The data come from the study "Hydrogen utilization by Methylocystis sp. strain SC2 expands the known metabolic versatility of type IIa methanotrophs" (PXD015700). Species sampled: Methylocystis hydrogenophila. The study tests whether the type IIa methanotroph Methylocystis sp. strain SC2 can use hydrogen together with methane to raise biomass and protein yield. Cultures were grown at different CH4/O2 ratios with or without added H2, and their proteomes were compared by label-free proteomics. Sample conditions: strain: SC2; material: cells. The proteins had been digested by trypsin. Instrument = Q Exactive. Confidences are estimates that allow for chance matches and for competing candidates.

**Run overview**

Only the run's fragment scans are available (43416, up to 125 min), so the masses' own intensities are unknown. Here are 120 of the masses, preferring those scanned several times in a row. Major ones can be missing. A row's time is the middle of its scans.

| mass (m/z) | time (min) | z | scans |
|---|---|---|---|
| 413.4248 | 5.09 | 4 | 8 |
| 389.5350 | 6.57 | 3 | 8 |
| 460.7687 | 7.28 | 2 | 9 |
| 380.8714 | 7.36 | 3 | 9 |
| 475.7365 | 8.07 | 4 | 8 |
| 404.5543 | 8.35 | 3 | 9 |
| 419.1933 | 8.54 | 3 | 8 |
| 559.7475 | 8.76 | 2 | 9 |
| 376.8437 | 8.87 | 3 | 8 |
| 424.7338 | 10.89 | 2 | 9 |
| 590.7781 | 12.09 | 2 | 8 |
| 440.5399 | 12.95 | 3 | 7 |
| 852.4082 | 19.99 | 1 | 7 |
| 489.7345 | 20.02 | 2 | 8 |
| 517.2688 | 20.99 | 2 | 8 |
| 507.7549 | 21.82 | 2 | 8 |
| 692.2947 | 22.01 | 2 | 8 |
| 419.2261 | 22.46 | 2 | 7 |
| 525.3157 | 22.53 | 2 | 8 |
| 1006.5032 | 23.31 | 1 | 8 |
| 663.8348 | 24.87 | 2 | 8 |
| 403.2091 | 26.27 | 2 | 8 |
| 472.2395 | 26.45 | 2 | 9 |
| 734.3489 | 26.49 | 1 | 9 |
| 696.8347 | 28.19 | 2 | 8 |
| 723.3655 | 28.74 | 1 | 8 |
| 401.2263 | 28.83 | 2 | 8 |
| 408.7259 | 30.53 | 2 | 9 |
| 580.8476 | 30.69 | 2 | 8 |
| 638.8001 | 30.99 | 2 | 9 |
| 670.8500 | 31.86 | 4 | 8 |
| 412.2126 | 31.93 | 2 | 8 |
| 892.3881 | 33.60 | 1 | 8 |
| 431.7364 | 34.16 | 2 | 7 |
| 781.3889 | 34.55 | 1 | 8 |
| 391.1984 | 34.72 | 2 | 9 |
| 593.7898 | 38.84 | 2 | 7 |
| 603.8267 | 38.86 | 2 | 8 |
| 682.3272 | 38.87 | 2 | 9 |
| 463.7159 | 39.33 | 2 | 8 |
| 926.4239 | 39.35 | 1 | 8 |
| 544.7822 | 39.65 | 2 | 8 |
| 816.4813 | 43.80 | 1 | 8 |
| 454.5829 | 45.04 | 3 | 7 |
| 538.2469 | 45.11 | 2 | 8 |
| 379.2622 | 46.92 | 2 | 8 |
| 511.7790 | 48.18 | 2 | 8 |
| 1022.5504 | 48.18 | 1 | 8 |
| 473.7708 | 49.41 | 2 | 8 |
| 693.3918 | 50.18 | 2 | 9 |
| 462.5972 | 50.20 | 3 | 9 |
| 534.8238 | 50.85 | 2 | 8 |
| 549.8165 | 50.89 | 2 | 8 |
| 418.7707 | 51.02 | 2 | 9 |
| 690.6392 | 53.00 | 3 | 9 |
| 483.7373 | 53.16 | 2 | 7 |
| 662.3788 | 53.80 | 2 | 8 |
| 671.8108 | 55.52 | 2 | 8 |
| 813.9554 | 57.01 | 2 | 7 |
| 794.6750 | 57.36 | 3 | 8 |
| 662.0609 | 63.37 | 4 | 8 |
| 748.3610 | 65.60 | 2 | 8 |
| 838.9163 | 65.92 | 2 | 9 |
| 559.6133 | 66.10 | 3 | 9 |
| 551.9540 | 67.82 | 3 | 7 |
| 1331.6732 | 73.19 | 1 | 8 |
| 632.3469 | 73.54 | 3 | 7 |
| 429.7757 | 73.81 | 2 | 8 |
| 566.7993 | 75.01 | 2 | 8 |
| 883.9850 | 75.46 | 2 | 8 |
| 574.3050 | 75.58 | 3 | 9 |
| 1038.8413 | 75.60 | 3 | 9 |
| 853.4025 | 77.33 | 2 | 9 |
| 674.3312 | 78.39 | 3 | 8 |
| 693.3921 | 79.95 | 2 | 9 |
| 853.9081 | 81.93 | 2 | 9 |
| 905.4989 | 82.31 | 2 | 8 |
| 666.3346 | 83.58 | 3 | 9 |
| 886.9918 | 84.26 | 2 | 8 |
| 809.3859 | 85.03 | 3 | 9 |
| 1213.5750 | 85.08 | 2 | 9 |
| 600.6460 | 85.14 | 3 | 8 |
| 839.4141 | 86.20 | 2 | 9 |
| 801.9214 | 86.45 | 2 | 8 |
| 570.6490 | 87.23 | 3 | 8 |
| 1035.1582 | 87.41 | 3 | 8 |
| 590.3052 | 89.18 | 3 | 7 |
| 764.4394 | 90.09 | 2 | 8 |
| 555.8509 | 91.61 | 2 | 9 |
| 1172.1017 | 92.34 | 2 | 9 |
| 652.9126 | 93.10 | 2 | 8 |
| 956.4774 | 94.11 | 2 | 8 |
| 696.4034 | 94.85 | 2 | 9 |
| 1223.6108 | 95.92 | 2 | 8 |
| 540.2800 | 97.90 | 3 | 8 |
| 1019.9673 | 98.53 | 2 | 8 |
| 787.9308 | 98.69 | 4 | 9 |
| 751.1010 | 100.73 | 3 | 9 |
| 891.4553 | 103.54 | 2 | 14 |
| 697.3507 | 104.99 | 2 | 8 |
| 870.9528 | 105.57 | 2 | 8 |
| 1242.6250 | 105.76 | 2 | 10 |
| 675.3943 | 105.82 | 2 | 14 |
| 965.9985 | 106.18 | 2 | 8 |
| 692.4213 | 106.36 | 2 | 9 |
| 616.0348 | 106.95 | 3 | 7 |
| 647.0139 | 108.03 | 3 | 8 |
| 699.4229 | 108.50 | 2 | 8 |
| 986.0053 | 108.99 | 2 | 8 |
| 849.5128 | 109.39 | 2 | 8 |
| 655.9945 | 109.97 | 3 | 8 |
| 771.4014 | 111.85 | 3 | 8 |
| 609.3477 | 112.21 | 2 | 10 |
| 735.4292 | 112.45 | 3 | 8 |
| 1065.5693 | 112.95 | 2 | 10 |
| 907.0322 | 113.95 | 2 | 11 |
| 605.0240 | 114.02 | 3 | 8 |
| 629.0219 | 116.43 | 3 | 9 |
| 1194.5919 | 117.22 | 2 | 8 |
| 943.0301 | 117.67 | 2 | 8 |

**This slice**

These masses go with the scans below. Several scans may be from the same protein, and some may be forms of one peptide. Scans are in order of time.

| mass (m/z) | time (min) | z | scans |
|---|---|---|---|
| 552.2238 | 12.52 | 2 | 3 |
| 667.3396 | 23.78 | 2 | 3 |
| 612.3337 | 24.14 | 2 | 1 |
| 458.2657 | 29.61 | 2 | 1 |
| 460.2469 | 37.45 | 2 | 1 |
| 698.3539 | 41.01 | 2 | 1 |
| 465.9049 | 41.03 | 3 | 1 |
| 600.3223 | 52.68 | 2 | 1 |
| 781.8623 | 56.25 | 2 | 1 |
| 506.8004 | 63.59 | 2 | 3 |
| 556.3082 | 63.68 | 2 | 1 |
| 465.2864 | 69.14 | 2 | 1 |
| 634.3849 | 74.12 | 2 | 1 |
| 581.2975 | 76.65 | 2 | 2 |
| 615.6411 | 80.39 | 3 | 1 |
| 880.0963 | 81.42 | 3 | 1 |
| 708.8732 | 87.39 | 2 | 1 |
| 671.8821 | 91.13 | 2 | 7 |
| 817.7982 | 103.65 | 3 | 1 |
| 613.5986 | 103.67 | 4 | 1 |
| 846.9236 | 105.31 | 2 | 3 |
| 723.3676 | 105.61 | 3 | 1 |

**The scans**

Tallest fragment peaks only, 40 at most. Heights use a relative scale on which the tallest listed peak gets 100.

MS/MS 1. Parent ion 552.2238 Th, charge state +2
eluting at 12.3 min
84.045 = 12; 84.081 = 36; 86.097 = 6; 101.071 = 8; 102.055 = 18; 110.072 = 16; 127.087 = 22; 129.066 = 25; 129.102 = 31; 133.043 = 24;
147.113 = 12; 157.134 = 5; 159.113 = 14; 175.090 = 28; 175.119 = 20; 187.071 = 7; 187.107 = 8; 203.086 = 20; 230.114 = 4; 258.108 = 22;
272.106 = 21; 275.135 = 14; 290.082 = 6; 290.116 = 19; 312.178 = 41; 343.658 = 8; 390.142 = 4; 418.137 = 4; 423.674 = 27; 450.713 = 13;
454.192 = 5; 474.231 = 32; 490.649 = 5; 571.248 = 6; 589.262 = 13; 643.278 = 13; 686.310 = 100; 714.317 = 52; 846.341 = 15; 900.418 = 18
Potential peptides:
* AGEC(+57.02)PDSRDP 99%
Source protein: Uncharacterized protein (F7D13_04345, A0ABX6EER8, Methylocystis rosea)
Peak identities:
* 84.045 = immonium E-H2O
* 101.071 = a_2
* 102.055 = immonium E
* 129.066 = b_2
* 133.043 = immonium C(cam)
* 230.114 = a_3
* 258.108 = b_3
* 343.658 = y_6(2+)
* 390.142 = a_4
* 418.137 = b_4
* 423.674 = y_7(2+)
* 474.231 = y_4
* 571.248 = y_5-H2O
* 589.262 = y_5
* 686.310 = y_6
* 846.341 = y_7

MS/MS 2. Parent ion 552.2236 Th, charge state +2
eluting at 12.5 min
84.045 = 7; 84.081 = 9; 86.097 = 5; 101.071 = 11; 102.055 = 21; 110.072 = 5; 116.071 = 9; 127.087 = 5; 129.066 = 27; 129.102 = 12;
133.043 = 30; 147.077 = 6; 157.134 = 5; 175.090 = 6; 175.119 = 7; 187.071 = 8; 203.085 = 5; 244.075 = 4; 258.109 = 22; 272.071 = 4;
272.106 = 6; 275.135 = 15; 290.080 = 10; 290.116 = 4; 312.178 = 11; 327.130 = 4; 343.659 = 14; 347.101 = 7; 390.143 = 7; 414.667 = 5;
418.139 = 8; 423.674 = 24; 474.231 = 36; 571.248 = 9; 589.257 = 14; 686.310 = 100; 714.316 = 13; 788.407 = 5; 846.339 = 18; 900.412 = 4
Same precursor as scan 1 and at about the same time. Recurring here: that scan's b_3, b_4, y_4, y_5, y_6, y_6(2+), y_7 and y_7(2+).
Potential peptides:
* AGEC(+57.02)PDSRDP 99%
Source protein: Uncharacterized protein (F7D13_04345, A0ABX6EER8, Methylocystis rosea)
Peak identities:
* 84.045 = immonium E-H2O
* 101.071 = a_2
* 102.055 = immonium E
* 116.071 = y_1
* 129.066 = b_2
* 133.043 = immonium C(cam)
* 187.071 = int. GE
* 258.109 = b_3
* 272.071 = int. EC(+57.02)-H2O
* 290.080 = int. EC(+57.02)
* 343.659 = y_6(2+)
* 347.101 = int. GEC(+57.02)
* 390.143 = a_4
* 414.667 = y_7-H2O(2+)
* 418.139 = b_4
* 423.674 = y_7(2+)
* 474.231 = y_4
* 571.248 = y_5-H2O
* 589.257 = y_5
* 686.310 = y_6
* 846.339 = y_7

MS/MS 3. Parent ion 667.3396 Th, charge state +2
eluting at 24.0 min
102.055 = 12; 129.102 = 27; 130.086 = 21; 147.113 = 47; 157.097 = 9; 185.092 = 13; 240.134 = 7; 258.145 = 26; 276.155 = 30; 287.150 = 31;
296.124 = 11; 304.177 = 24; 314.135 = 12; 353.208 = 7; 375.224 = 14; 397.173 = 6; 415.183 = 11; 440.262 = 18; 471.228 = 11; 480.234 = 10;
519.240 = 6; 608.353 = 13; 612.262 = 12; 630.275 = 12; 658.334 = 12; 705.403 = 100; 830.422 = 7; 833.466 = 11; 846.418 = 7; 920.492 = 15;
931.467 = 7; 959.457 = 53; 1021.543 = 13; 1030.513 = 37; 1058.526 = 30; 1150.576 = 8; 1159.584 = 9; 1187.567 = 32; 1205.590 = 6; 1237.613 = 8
Potential peptides: no reliable match

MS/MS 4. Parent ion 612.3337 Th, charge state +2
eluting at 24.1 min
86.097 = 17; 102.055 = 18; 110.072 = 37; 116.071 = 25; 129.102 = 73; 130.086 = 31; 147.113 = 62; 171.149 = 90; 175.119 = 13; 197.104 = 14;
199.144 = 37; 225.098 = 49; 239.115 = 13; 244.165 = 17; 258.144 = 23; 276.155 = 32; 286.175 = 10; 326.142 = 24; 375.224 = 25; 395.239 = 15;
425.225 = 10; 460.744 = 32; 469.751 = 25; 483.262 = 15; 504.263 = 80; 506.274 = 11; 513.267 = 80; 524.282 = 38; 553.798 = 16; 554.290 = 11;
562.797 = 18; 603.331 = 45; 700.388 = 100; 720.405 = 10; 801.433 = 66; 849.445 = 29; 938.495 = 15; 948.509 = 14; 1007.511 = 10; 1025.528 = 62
Potential peptides:
* VVSHTPVEVEK 99%
Source protein: Exodeoxyribonuclease III (xth, A0ABX6ELS5, Methylocystis rosea)
Peak identities:
* 102.055 = immonium E
* 110.072 = immonium H
* 129.102 = y_1-H2O
* 130.086 = y_1-NH3
* 147.113 = y_1
* 171.149 = a_2
* 197.104 = int. SH-CO
* 199.144 = b_2
* 225.098 = int. SH
* 239.115 = int. HT
* 258.144 = y_2-H2O
* 276.155 = y_2
* 286.175 = b_3
* 375.224 = y_3
* 425.225 = b_8(2+)
* 460.744 = y_8-H2O(2+)
* 469.751 = y_8(2+)
* 504.263 = y_4
* 506.274 = b_5-H2O
* 513.267 = y_9(2+)
* 524.282 = b_5
* 553.798 = y_10-H2O(2+)
* 554.290 = y_10-NH3(2+)
* 562.797 = y_10(2+)
* 603.331 = y_5
* 700.388 = y_6
* 720.405 = b_7
* 801.433 = y_7
* 849.445 = b_8
* 938.495 = y_8
* 948.509 = b_9
* 1007.511 = y_9-H2O
* 1025.528 = y_9

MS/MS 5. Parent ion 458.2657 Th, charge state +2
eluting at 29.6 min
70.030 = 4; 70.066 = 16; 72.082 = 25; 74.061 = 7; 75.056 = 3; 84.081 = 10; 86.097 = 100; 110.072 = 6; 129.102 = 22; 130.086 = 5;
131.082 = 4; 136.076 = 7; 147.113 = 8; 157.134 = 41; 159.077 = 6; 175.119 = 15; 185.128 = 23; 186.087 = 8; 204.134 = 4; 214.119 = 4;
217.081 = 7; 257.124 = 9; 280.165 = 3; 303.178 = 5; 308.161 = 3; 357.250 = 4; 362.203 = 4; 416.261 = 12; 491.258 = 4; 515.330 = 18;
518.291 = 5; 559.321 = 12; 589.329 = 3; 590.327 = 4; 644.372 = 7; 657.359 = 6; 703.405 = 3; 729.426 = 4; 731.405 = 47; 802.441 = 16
Potential peptides:
* LASEVIQR 99%
Source protein: Chromosome partitioning protein ParA (parA_1, A0A9W6LQE2, Methylocystis echinoides)
Peak identities:
* 72.082 = immonium V
* 86.097 = immonium L/I
* 131.082 = int. AS-CO
* 157.134 = a_2
* 159.077 = int. AS
* 175.119 = y_1
* 185.128 = b_2
* 217.081 = int. SE
* 303.178 = y_2
* 416.261 = y_3
* 515.330 = y_4
* 644.372 = y_5
* 731.405 = y_6
* 802.441 = y_7

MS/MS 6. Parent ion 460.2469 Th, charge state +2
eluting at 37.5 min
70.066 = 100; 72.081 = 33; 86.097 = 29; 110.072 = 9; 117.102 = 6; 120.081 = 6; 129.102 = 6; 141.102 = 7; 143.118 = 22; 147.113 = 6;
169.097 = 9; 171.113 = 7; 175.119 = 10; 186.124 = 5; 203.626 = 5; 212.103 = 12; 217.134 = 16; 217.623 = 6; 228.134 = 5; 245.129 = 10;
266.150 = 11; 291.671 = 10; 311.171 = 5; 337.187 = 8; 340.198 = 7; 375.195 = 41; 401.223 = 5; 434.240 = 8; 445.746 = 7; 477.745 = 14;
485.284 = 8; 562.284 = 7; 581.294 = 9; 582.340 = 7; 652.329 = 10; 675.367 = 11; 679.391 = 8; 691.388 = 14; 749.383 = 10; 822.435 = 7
Potential peptides:
* AVPAFDATK 65%
* something else 35%
Source protein: Glutathione S-transferase family protein (EHO51_08320, A0A3G8M7D8, Methylocystis rosea), if the peptide is right
Peak identities:
* 70.066 = immonium P
* 72.081 = immonium V
* 120.081 = immonium F
* 129.102 = y_1-H2O
* 141.102 = int. PA-CO
* 143.118 = a_2
* 147.113 = y_1
* 169.097 = int. PA
* 171.113 = b_2
* 375.195 = y_7(2+)
* 581.294 = y_5
* 652.329 = y_6
* 749.383 = y_7

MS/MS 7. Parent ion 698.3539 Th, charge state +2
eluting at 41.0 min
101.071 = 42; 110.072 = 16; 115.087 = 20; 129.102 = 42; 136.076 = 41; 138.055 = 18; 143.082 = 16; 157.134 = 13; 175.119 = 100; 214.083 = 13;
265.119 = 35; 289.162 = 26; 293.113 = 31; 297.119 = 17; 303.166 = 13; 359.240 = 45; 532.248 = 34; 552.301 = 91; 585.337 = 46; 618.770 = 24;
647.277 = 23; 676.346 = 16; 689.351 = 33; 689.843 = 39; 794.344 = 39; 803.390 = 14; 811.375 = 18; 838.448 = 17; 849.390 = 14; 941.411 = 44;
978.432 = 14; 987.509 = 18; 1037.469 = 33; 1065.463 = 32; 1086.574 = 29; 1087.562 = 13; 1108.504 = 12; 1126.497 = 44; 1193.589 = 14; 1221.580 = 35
Potential peptides:
* YETFNRPEALR 99%
Source protein: Glutathione S-transferase family protein (EHO51_08320, A0A3G8M7D8, Methylocystis rosea)
Peak identities:
* 136.076 = immonium Y
* 175.119 = y_1
* 265.119 = a_2
* 293.113 = b_2
* 359.240 = y_3
* 552.301 = y_9(2+)
* 585.337 = y_5
* 689.351 = prec-H2O(2+)
* 689.843 = prec-NH3(2+)
* 794.344 = b_6-NH3
* 811.375 = b_6
* 838.448 = y_7-NH3
* 1037.469 = b_8
* 1086.574 = y_9-NH3
* 1108.504 = b_9
* 1193.589 = a_10
* 1221.580 = b_10

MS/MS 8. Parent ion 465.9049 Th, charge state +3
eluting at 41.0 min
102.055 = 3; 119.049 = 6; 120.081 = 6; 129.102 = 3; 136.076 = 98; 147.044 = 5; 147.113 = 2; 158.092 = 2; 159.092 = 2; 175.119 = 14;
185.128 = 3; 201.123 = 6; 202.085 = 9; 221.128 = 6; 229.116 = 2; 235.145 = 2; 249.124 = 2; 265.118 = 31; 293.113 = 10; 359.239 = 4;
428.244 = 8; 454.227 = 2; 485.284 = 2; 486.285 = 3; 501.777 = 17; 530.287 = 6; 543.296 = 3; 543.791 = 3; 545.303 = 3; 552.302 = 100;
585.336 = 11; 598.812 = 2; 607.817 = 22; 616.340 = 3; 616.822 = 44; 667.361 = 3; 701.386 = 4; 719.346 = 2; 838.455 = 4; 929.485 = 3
Same neutral mass as scan 7, at another charge and at about the same time. Recurring here: scan 7's b_2, y_1, y_3, y_5 and y_9(2+).
Potential peptides:
* YETFNRPEALR 99%
Source protein: Glutathione S-transferase family protein (EHO51_08320, A0A3G8M7D8, Methylocystis rosea)
Peak identities:
* 102.055 = immonium E
* 120.081 = immonium F
* 136.076 = immonium Y
* 158.092 = y_1-NH3
* 175.119 = y_1
* 185.128 = int. AL
* 221.128 = int. TF-CO
* 249.124 = int. TF
* 265.118 = a_2
* 293.113 = b_2
* 359.239 = y_3
* 428.244 = y_7(2+)
* 501.777 = y_8(2+)
* 543.296 = y_9-H2O(2+)
* 543.791 = y_9-NH3(2+)
* 552.302 = y_9(2+)
* 585.336 = y_5
* 607.817 = y_10-H2O(2+)
* 616.822 = y_10(2+)
* 838.455 = y_7-NH3

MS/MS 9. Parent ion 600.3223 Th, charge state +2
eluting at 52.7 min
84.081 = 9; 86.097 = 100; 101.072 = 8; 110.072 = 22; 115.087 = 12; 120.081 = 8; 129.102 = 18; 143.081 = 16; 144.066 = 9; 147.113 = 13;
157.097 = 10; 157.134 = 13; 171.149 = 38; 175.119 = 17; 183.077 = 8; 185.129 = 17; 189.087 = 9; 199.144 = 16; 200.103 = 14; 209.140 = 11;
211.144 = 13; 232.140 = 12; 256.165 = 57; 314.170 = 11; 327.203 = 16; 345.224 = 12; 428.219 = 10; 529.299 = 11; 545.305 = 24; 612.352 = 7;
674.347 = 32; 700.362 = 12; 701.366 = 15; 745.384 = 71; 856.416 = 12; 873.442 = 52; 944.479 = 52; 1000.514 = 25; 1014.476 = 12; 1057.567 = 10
Potential peptides:
* AALAQAEAELGR 99%
Source protein: HlyD family efflux transporter periplasmic adaptor subunit (EHO51_13625, A0A3G8M6R4, Methylocystis rosea)
Peak identities:
* 86.097 = immonium L/I
* 101.072 = immonium Q
* 115.087 = a_2
* 143.081 = b_2
* 157.134 = int. AL-CO
* 175.119 = y_1
* 185.129 = int. AL
* 200.103 = int. AQ
* 232.140 = y_2
* 256.165 = b_3
* 314.170 = int. AEL
* 327.203 = b_4
* 345.224 = y_3
* 428.219 = y_8-H2O(2+)
* 545.305 = y_5
* 674.347 = y_6
* 745.384 = y_7
* 856.416 = y_8-NH3
* 873.442 = y_8
* 944.479 = y_9
* 1057.567 = y_10

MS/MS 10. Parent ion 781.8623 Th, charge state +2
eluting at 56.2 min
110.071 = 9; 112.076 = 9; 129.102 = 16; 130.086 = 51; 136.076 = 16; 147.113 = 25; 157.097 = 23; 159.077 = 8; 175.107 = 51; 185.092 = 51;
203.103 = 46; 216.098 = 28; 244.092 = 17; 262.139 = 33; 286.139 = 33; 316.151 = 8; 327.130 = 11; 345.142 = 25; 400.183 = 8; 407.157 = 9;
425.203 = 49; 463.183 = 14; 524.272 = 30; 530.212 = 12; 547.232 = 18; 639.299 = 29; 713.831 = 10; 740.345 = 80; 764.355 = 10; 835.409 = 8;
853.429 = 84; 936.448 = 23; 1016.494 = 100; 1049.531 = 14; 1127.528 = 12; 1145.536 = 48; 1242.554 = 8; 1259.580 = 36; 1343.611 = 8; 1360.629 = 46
Potential peptides:
* TTTNEYLTDVYDK 99%
Source protein: HlyD family efflux transporter periplasmic adaptor subunit (EHO51_13625, A0A3G8M6R4, Methylocystis rosea)
Peak identities:
* 129.102 = y_1-H2O
* 130.086 = y_1-NH3
* 136.076 = immonium Y
* 147.113 = y_1
* 175.107 = a_2
* 185.092 = b_2-H2O
* 203.103 = b_2
* 216.098 = int. TN
* 244.092 = int. NE
* 262.139 = y_2
* 286.139 = b_3-H2O
* 316.151 = int. TDV
* 327.130 = int. TNE-H2O
* 345.142 = int. TNE
* 400.183 = b_4-H2O
* 407.157 = int. NEY
* 425.203 = y_3
* 524.272 = y_4
* 530.212 = b_5-NH3
* 547.232 = b_5
* 639.299 = y_5
* 740.345 = y_6
* 853.429 = y_7
* 1016.494 = y_8
* 1127.528 = y_9-H2O
* 1145.536 = y_9
* 1242.554 = y_10-NH3
* 1259.580 = y_10
* 1343.611 = y_11-NH3
* 1360.629 = y_11

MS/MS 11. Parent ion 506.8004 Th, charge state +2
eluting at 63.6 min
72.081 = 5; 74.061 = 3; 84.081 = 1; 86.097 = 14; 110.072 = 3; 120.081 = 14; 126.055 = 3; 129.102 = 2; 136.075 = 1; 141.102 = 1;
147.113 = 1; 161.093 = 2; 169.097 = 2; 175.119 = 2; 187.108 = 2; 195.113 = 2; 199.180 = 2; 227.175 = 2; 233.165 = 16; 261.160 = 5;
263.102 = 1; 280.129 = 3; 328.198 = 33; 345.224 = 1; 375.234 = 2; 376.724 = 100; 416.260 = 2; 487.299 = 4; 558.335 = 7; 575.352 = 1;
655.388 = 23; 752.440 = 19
Potential peptides:
* LFPPAAAIGR 99%
Source protein: Cytochrome P450 (cyc, A0A9W6LQL1, Methylocystis echinoides)
Peak identities:
* 86.097 = immonium L/I
* 120.081 = immonium F
* 141.102 = int. PA-CO
* 169.097 = int. PA
* 175.119 = y_1
* 195.113 = int. PP
* 233.165 = a_2
* 261.160 = b_2
* 328.198 = y_7(2+)
* 345.224 = y_3
* 376.724 = y_8(2+)
* 416.260 = y_4
* 487.299 = y_5
* 558.335 = y_6
* 655.388 = y_7
* 752.440 = y_8

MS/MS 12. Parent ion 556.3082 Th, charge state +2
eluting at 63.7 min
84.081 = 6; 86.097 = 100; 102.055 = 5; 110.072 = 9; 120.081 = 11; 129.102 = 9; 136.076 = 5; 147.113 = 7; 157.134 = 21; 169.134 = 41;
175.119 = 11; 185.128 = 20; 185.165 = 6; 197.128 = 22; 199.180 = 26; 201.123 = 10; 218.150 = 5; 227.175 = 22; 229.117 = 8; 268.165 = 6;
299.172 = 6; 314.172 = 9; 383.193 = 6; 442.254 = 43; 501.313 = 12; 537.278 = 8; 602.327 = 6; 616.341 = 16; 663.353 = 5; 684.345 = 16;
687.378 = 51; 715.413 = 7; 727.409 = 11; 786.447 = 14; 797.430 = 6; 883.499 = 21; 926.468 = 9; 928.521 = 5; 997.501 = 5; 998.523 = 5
Potential peptides:
* IDPVADALAAR 99%
Source protein: Response regulator (EHO51_03510, A0A3G8M1R5, Methylocystis rosea)
Peak identities:
* 86.097 = immonium L/I
* 169.134 = int. PV-CO
* 175.119 = y_1
* 197.128 = int. PV
* 201.123 = a_2
* 229.117 = b_2
* 268.165 = int. PVA
* 383.193 = int. DPVA
* 442.254 = y_9(2+)
* 501.313 = y_5
* 616.341 = y_6
* 687.378 = y_7
* 786.447 = y_8
* 883.499 = y_9
* 998.523 = y_10
Looks chimeric with: LAEIFAYQR (2+), giving b_2 185.128, b_3 314.172, y_4 537.278, y_5 684.345, y_6 797.430, y_7 926.468

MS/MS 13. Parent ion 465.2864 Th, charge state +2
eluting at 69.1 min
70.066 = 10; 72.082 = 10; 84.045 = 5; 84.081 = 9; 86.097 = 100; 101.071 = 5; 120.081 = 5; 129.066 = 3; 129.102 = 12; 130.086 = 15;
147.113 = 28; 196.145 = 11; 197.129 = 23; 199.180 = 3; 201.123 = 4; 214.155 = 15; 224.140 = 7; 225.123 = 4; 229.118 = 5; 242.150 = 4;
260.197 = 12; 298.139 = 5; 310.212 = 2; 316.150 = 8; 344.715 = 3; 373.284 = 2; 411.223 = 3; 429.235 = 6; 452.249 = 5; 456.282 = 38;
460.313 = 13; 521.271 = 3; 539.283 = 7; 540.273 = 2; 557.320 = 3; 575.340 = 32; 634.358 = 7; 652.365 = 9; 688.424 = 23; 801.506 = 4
Potential peptides:
* AIGIDSLLK 65%
* AIIGDSLLK 5%
* something else 30%
The order of two neighbouring residues is in doubt.
Peak identities (best match):
* 84.081 = immonium K-NH3
* 86.097 = immonium L/I
* 129.102 = y_1-H2O
* 130.086 = y_1-NH3
* 147.113 = y_1
* 201.123 = int. SL
* 214.155 = a_3
* 224.140 = b_3-H2O
* 229.118 = int. ID
* 242.150 = b_3
* 260.197 = y_2
* 298.139 = int. IDS-H2O
* 316.150 = int. IDS
* 344.715 = y_6(2+)
* 373.284 = y_3
* 429.235 = int. IDSL
* 452.249 = b_5-H2O
* 456.282 = prec-H2O(2+)
* 460.313 = y_4
* 539.283 = b_6-H2O
* 575.340 = y_5
* 652.365 = b_7-H2O
* 688.424 = y_6

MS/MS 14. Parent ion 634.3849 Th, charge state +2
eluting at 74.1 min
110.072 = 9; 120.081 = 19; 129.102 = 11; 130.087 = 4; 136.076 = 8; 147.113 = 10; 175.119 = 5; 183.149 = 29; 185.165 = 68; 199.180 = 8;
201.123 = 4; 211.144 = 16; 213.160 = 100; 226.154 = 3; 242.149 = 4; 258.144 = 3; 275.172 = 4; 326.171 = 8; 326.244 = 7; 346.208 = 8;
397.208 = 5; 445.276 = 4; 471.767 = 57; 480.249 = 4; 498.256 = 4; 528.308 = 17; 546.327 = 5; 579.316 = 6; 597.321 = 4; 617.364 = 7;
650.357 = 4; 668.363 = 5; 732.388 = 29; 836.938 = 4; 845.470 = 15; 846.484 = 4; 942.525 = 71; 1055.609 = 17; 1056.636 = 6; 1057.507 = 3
Potential peptides: no confident match

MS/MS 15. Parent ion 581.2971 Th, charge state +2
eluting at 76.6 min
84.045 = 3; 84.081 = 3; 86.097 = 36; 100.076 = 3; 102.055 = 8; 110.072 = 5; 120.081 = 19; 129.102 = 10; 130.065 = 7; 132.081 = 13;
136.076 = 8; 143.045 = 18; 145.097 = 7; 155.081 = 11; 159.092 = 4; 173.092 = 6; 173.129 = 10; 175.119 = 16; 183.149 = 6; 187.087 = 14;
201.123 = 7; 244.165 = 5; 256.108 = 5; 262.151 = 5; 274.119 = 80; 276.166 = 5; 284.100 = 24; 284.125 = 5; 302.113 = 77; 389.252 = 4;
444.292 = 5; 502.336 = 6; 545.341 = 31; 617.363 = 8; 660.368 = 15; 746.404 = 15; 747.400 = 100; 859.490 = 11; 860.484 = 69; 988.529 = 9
Potential peptides:
* DWIVTEGVSR 55%
* something else 45%
Source protein: a variant or close relative of Exodeoxyribonuclease III (xth, A0ABX6ELS5, Methylocystis rosea), if the peptide is right
Peak identities:
* 84.045 = immonium E-H2O
* 86.097 = immonium L/I
* 102.055 = immonium E
* 159.092 = immonium W
* 173.129 = int. VT-CO
* 175.119 = y_1
* 201.123 = int. VT
* 262.151 = y_2
* 274.119 = a_2
* 284.100 = b_2-H2O
* 302.113 = b_2
* 747.400 = y_7
* 860.484 = y_8
Looks chimeric with: ATELEDLLTR (2+), giving b_2 173.092, y_2 276.166, y_3 389.252, y_4 502.336, y_5 617.363, y_6 746.404, y_7 859.490, y_8 988.529

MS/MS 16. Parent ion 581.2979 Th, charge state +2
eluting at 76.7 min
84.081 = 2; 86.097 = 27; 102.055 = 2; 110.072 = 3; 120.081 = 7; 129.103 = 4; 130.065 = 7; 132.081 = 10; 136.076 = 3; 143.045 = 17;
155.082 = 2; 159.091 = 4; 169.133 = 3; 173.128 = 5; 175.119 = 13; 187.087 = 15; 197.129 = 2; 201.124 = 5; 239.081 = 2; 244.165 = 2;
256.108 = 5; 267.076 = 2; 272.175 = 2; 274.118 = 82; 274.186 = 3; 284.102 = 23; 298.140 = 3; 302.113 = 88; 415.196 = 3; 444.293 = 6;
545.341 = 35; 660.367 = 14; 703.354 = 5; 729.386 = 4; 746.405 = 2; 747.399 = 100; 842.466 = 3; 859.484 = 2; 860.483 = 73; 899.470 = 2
Potential peptides:
* DWIVTEGVSR 30%
* something else 70%
Source protein: a variant or close relative of Exodeoxyribonuclease III (xth, A0ABX6ELS5, Methylocystis rosea), if the peptide is right
Peak identities:
* 86.097 = immonium L/I
* 102.055 = immonium E
* 159.091 = immonium W
* 173.128 = int. VT-CO
* 175.119 = y_1
* 201.124 = int. VT
* 274.118 = a_2
* 284.102 = b_2-H2O
* 302.113 = b_2
* 415.196 = b_3
* 729.386 = y_7-H2O
* 747.399 = y_7
* 842.466 = y_8-H2O
* 860.483 = y_8

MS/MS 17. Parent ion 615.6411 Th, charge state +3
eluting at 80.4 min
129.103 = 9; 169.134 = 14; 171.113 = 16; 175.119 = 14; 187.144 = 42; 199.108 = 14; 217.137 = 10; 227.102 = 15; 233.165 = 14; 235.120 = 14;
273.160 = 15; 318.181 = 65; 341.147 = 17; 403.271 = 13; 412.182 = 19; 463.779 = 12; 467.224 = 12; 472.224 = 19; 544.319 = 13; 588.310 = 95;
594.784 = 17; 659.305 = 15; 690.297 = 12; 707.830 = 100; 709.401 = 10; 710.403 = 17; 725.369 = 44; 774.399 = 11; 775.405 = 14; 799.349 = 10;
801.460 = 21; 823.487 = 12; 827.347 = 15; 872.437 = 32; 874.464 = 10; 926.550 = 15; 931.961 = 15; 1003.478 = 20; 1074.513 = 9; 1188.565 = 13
Potential peptides:
* LGFLPENAMFHPASTGR 99%
Source protein: ABC transporter ATP-binding protein (nosF, A0A9W6LUG7, Methylocystis echinoides)
Peak identities:
* 171.113 = b_2
* 175.119 = y_1
* 199.108 = int. PE-CO
* 227.102 = int. PE
* 235.120 = int. HP
* 318.181 = b_3
* 341.147 = int. PEN
* 412.182 = int. PENA
* 588.310 = y_6
* 594.784 = y_11(2+)
* 659.305 = y_12(2+)
* 690.297 = int. PENAMF
* 707.830 = y_13(2+)
* 725.369 = y_7
* 872.437 = y_8
* 1003.478 = y_9
* 1074.513 = y_10
* 1188.565 = y_11

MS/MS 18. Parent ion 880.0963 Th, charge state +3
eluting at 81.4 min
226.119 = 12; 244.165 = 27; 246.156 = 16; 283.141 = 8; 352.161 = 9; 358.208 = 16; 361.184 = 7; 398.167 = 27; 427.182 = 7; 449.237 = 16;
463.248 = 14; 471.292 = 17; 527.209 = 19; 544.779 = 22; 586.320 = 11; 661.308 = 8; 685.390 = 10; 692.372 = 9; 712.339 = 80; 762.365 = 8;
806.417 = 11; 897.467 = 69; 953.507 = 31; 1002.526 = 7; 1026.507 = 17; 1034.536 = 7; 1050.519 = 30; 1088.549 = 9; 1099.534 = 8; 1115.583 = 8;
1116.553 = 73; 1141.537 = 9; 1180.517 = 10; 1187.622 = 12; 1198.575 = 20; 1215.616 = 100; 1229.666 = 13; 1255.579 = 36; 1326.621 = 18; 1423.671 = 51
Potential peptides:
* SGPISLHNFYVPAGGDEPDVDINPK 99%
Source protein: Exodeoxyribonuclease III (xth, A0ABX6ELS5, Methylocystis rosea)
Peak identities:
* 226.119 = int. PAG
* 244.165 = y_2
* 283.141 = int. PAGG
* 358.208 = y_3
* 398.167 = int. PAGGD
* 427.182 = int. PDVD
* 449.237 = y_8(2+)
* 471.292 = y_4
* 527.209 = int. PAGGDE
* 586.320 = y_5
* 685.390 = y_6
* 692.372 = b_7
* 712.339 = y_14(2+)
* 806.417 = b_8
* 897.467 = y_8
* 1026.507 = y_9
* 1088.549 = a_10
* 1116.553 = b_10
* 1141.537 = y_10
* 1187.622 = a_11
* 1215.616 = b_11
* 1255.579 = y_12
* 1326.621 = y_13
* 1423.671 = y_14

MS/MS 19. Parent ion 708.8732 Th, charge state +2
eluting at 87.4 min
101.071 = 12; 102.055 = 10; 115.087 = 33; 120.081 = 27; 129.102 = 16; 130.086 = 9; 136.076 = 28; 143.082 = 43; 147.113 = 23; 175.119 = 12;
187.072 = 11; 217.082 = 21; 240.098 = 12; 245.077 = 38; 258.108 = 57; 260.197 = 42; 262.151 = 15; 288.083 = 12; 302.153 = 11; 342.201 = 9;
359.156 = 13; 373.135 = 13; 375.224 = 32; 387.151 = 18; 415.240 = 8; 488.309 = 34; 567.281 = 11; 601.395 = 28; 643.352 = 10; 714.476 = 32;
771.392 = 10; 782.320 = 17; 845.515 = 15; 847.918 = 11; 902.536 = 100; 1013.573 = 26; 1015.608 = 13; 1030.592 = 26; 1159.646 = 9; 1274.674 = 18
Potential peptides: none found

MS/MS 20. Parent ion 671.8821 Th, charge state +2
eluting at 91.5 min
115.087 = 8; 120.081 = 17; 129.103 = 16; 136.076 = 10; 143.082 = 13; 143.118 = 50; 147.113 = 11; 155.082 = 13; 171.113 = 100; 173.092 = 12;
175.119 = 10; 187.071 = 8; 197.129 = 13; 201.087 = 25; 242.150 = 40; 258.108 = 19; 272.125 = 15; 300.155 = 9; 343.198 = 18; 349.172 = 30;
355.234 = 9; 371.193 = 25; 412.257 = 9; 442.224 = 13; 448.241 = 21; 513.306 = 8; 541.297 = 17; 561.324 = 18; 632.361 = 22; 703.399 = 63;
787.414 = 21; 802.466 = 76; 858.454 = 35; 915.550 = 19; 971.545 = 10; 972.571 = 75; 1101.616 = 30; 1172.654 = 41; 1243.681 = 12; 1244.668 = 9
Potential peptides: no peptide assigned

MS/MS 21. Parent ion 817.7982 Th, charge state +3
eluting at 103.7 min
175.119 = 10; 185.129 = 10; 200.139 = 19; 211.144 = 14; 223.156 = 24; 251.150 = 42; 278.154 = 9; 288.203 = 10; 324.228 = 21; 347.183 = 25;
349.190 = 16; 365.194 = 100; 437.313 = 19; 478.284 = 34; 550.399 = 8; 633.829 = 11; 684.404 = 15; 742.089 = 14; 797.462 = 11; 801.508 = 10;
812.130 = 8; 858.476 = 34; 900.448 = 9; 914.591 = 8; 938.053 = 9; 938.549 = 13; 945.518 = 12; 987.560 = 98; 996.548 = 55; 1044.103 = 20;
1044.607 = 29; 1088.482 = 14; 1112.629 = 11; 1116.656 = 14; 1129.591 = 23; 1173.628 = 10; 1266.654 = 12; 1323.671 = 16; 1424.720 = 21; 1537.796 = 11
Potential peptides:
* NLHLPIIIITGHGDVPLAVEAMK 99%
Source protein: Response regulator transcription factor (F7D13_07285, A0ABX6EIQ1, Methylocystis rosea)
Peak identities:
* 185.129 = int. LA
* 200.139 = a_2
* 211.144 = int. LP
* 223.156 = int. LH-CO
* 251.150 = int. LH
* 278.154 = y_2
* 324.228 = int. LPI
* 347.183 = b_3-H2O
* 349.190 = y_3
* 365.194 = b_3
* 437.313 = int. LPII
* 478.284 = b_4
* 550.399 = int. PIIII
* 633.829 = y_12(2+)
* 742.089 = y_21(3+)
* 797.462 = b_15(2+)
* 801.508 = b_7
* 812.130 = prec-NH3(3+)
* 858.476 = y_8
* 914.591 = b_8
* 938.053 = b_18(2+)
* 938.549 = b_18(2+) iso1
* 987.560 = y_19(2+)
* 1044.103 = y_20(2+)
* 1044.607 = y_20(2+) iso1
* 1112.629 = y_21(2+)
* 1129.591 = y_11
* 1266.654 = y_12
* 1323.671 = y_13
* 1424.720 = y_14
* 1537.796 = y_15

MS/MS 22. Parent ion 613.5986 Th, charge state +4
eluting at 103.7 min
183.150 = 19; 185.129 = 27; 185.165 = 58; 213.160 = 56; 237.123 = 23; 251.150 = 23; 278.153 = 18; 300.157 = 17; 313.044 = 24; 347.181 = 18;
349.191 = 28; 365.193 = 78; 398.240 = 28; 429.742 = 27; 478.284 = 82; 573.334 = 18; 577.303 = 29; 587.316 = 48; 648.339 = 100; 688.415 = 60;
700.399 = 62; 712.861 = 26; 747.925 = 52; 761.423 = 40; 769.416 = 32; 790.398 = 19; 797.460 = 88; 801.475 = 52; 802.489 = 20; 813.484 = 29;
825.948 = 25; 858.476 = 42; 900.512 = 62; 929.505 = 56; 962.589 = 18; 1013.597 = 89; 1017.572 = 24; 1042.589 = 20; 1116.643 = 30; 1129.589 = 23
The same neutral mass as scan 21, in a different charge state and at about the same time. Recurring here: scan 21's b_3, b_15(2+), y_2, y_3, y_8 and y_11.
Potential peptides:
* NLHLPIIIITGHGDVPLAVEAMK 99%
Source protein: Response regulator transcription factor (F7D13_07285, A0ABX6EIQ1, Methylocystis rosea)
Peak identities:
* 185.129 = int. LA
* 251.150 = int. LH
* 278.153 = y_2
* 300.157 = int. AVE
* 347.181 = b_3-H2O
* 349.191 = y_3
* 365.193 = b_3
* 429.742 = y_8(2+)
* 577.303 = y_5
* 648.339 = y_6
* 688.415 = b_6
* 712.861 = y_14(2+)
* 747.925 = b_14(2+)
* 761.423 = y_7
* 797.460 = b_15(2+)
* 825.948 = y_16(2+)
* 858.476 = y_8
* 1129.589 = y_11

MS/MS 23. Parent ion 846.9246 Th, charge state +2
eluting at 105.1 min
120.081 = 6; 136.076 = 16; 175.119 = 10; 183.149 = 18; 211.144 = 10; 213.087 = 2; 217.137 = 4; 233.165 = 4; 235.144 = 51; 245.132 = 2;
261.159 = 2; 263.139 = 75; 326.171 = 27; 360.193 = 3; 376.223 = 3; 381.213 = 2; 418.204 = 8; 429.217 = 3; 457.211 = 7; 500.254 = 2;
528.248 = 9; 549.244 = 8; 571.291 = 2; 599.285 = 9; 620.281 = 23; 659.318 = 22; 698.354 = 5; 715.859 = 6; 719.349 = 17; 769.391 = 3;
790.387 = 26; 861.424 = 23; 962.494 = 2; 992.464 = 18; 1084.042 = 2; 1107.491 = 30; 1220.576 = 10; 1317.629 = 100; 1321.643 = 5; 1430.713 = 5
Potential peptides: not identified

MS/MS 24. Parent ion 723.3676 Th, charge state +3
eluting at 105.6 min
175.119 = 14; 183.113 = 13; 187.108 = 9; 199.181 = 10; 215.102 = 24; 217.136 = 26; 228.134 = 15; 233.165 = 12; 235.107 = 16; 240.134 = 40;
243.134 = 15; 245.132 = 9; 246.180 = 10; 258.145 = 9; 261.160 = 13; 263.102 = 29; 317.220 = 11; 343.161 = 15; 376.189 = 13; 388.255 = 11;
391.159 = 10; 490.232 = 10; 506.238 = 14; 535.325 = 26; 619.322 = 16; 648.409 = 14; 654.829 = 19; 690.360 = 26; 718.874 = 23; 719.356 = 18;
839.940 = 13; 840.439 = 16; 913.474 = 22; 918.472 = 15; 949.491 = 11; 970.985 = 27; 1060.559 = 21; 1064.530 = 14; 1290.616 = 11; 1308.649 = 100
Potential peptides:
* GAVDFLEKPFDDDALFAAVK 99%
Source protein: Response regulator transcription factor (F7D13_07285, A0ABX6EIQ1, Methylocystis rosea)
Peak identities:
* 187.108 = int. VD-CO
* 215.102 = int. VD
* 228.134 = b_3
* 233.165 = int. FL-CO
* 235.107 = int. DF-CO
* 240.134 = int. EK-H2O
* 243.134 = int. LE
* 246.180 = y_2
* 258.145 = int. EK
* 261.160 = int. FL
* 263.102 = int. DF
* 317.220 = y_3
* 343.161 = b_4
* 376.189 = int. DFL
* 388.255 = y_4
* 490.232 = b_5
* 535.325 = y_5
* 648.409 = y_6
* 654.829 = y_12(2+)
* 718.874 = y_13(2+)
* 839.940 = y_15(2+)
* 840.439 = y_15(2+) iso1
* 913.474 = y_16(2+)
* 949.491 = y_9
* 970.985 = y_17(2+)
* 1064.530 = y_10
* 1308.649 = y_12

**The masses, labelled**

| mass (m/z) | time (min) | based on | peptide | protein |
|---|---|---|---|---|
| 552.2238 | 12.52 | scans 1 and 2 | AGEC(+57.02)PDSRDP | Uncharacterized protein (A0ABX6EER8) |
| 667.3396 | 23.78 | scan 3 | no label | - |
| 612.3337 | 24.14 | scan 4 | VVSHTPVEVEK | xth |
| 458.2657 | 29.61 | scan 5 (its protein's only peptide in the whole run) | LASEVIQR | Chromosome partitioning protein ParA (A0A9W6LQE2) (rests on one peptide) |
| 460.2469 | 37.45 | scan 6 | AVPAFDATK (uncertain) | Glutathione S-transferase family protein (A0A3G8M7D8), if the peptide is right |
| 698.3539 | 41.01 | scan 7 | YETFNRPEALR | Glutathione S-transferase family protein (A0A3G8M7D8) |
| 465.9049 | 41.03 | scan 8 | YETFNRPEALR | Glutathione S-transferase family protein (A0A3G8M7D8) |
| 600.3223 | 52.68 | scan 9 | AALAQAEAELGR | HlyD family efflux transporter periplasmic adaptor subunit (A0A3G8M6R4) |
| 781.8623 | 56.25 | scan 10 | TTTNEYLTDVYDK | HlyD family efflux transporter periplasmic adaptor subunit (A0A3G8M6R4) |
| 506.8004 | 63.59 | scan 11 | LFPPAAAIGR | cyc |
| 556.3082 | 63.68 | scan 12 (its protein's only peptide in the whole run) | IDPVADALAAR | Response regulator (A0A3G8M1R5) (rests on one peptide) |
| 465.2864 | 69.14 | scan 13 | AIGIDSLLK (uncertain) | - |
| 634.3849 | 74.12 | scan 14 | no label | - |
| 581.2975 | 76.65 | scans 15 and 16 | DWIVTEGVSR (uncertain) | a variant or close relative of xth, if the peptide is right |
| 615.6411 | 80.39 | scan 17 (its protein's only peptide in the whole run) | LGFLPENAMFHPASTGR | nosF (rests on one peptide) |
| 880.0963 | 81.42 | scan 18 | SGPISLHNFYVPAGGDEPDVDINPK | xth |
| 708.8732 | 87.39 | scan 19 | no label | - |
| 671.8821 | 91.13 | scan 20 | no label | - |
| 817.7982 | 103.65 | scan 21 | NLHLPIIIITGHGDVPLAVEAMK | Response regulator transcription factor (A0ABX6EIQ1) |
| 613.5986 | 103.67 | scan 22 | NLHLPIIIITGHGDVPLAVEAMK | Response regulator transcription factor (A0ABX6EIQ1) |
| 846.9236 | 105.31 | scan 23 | no label | - |
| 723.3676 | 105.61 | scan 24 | GAVDFLEKPFDDDALFAAVK | Response regulator transcription factor (A0ABX6EIQ1) |

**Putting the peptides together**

- Scans 4 and 18: 2 peptides of Exodeoxyribonuclease III (xth, A0ABX6ELS5, Methylocystis rosea). These scans cover residues 104-128 and 177-187 of its 271 residues. Scans 15 and 16 may belong here too.
- Scans 9 and 10: 2 peptides of HlyD family efflux transporter periplasmic adaptor subunit (EHO51_13625, A0A3G8M6R4, Methylocystis rosea). These scans cover residues 91-102 and 353-365 of its 396 residues.
- Scans 21, 22 and 24: 2 peptides of Response regulator transcription factor (F7D13_07285, A0ABX6EIQ1, Methylocystis rosea). These scans cover residues 73-95 and 97-116 of its 206 residues.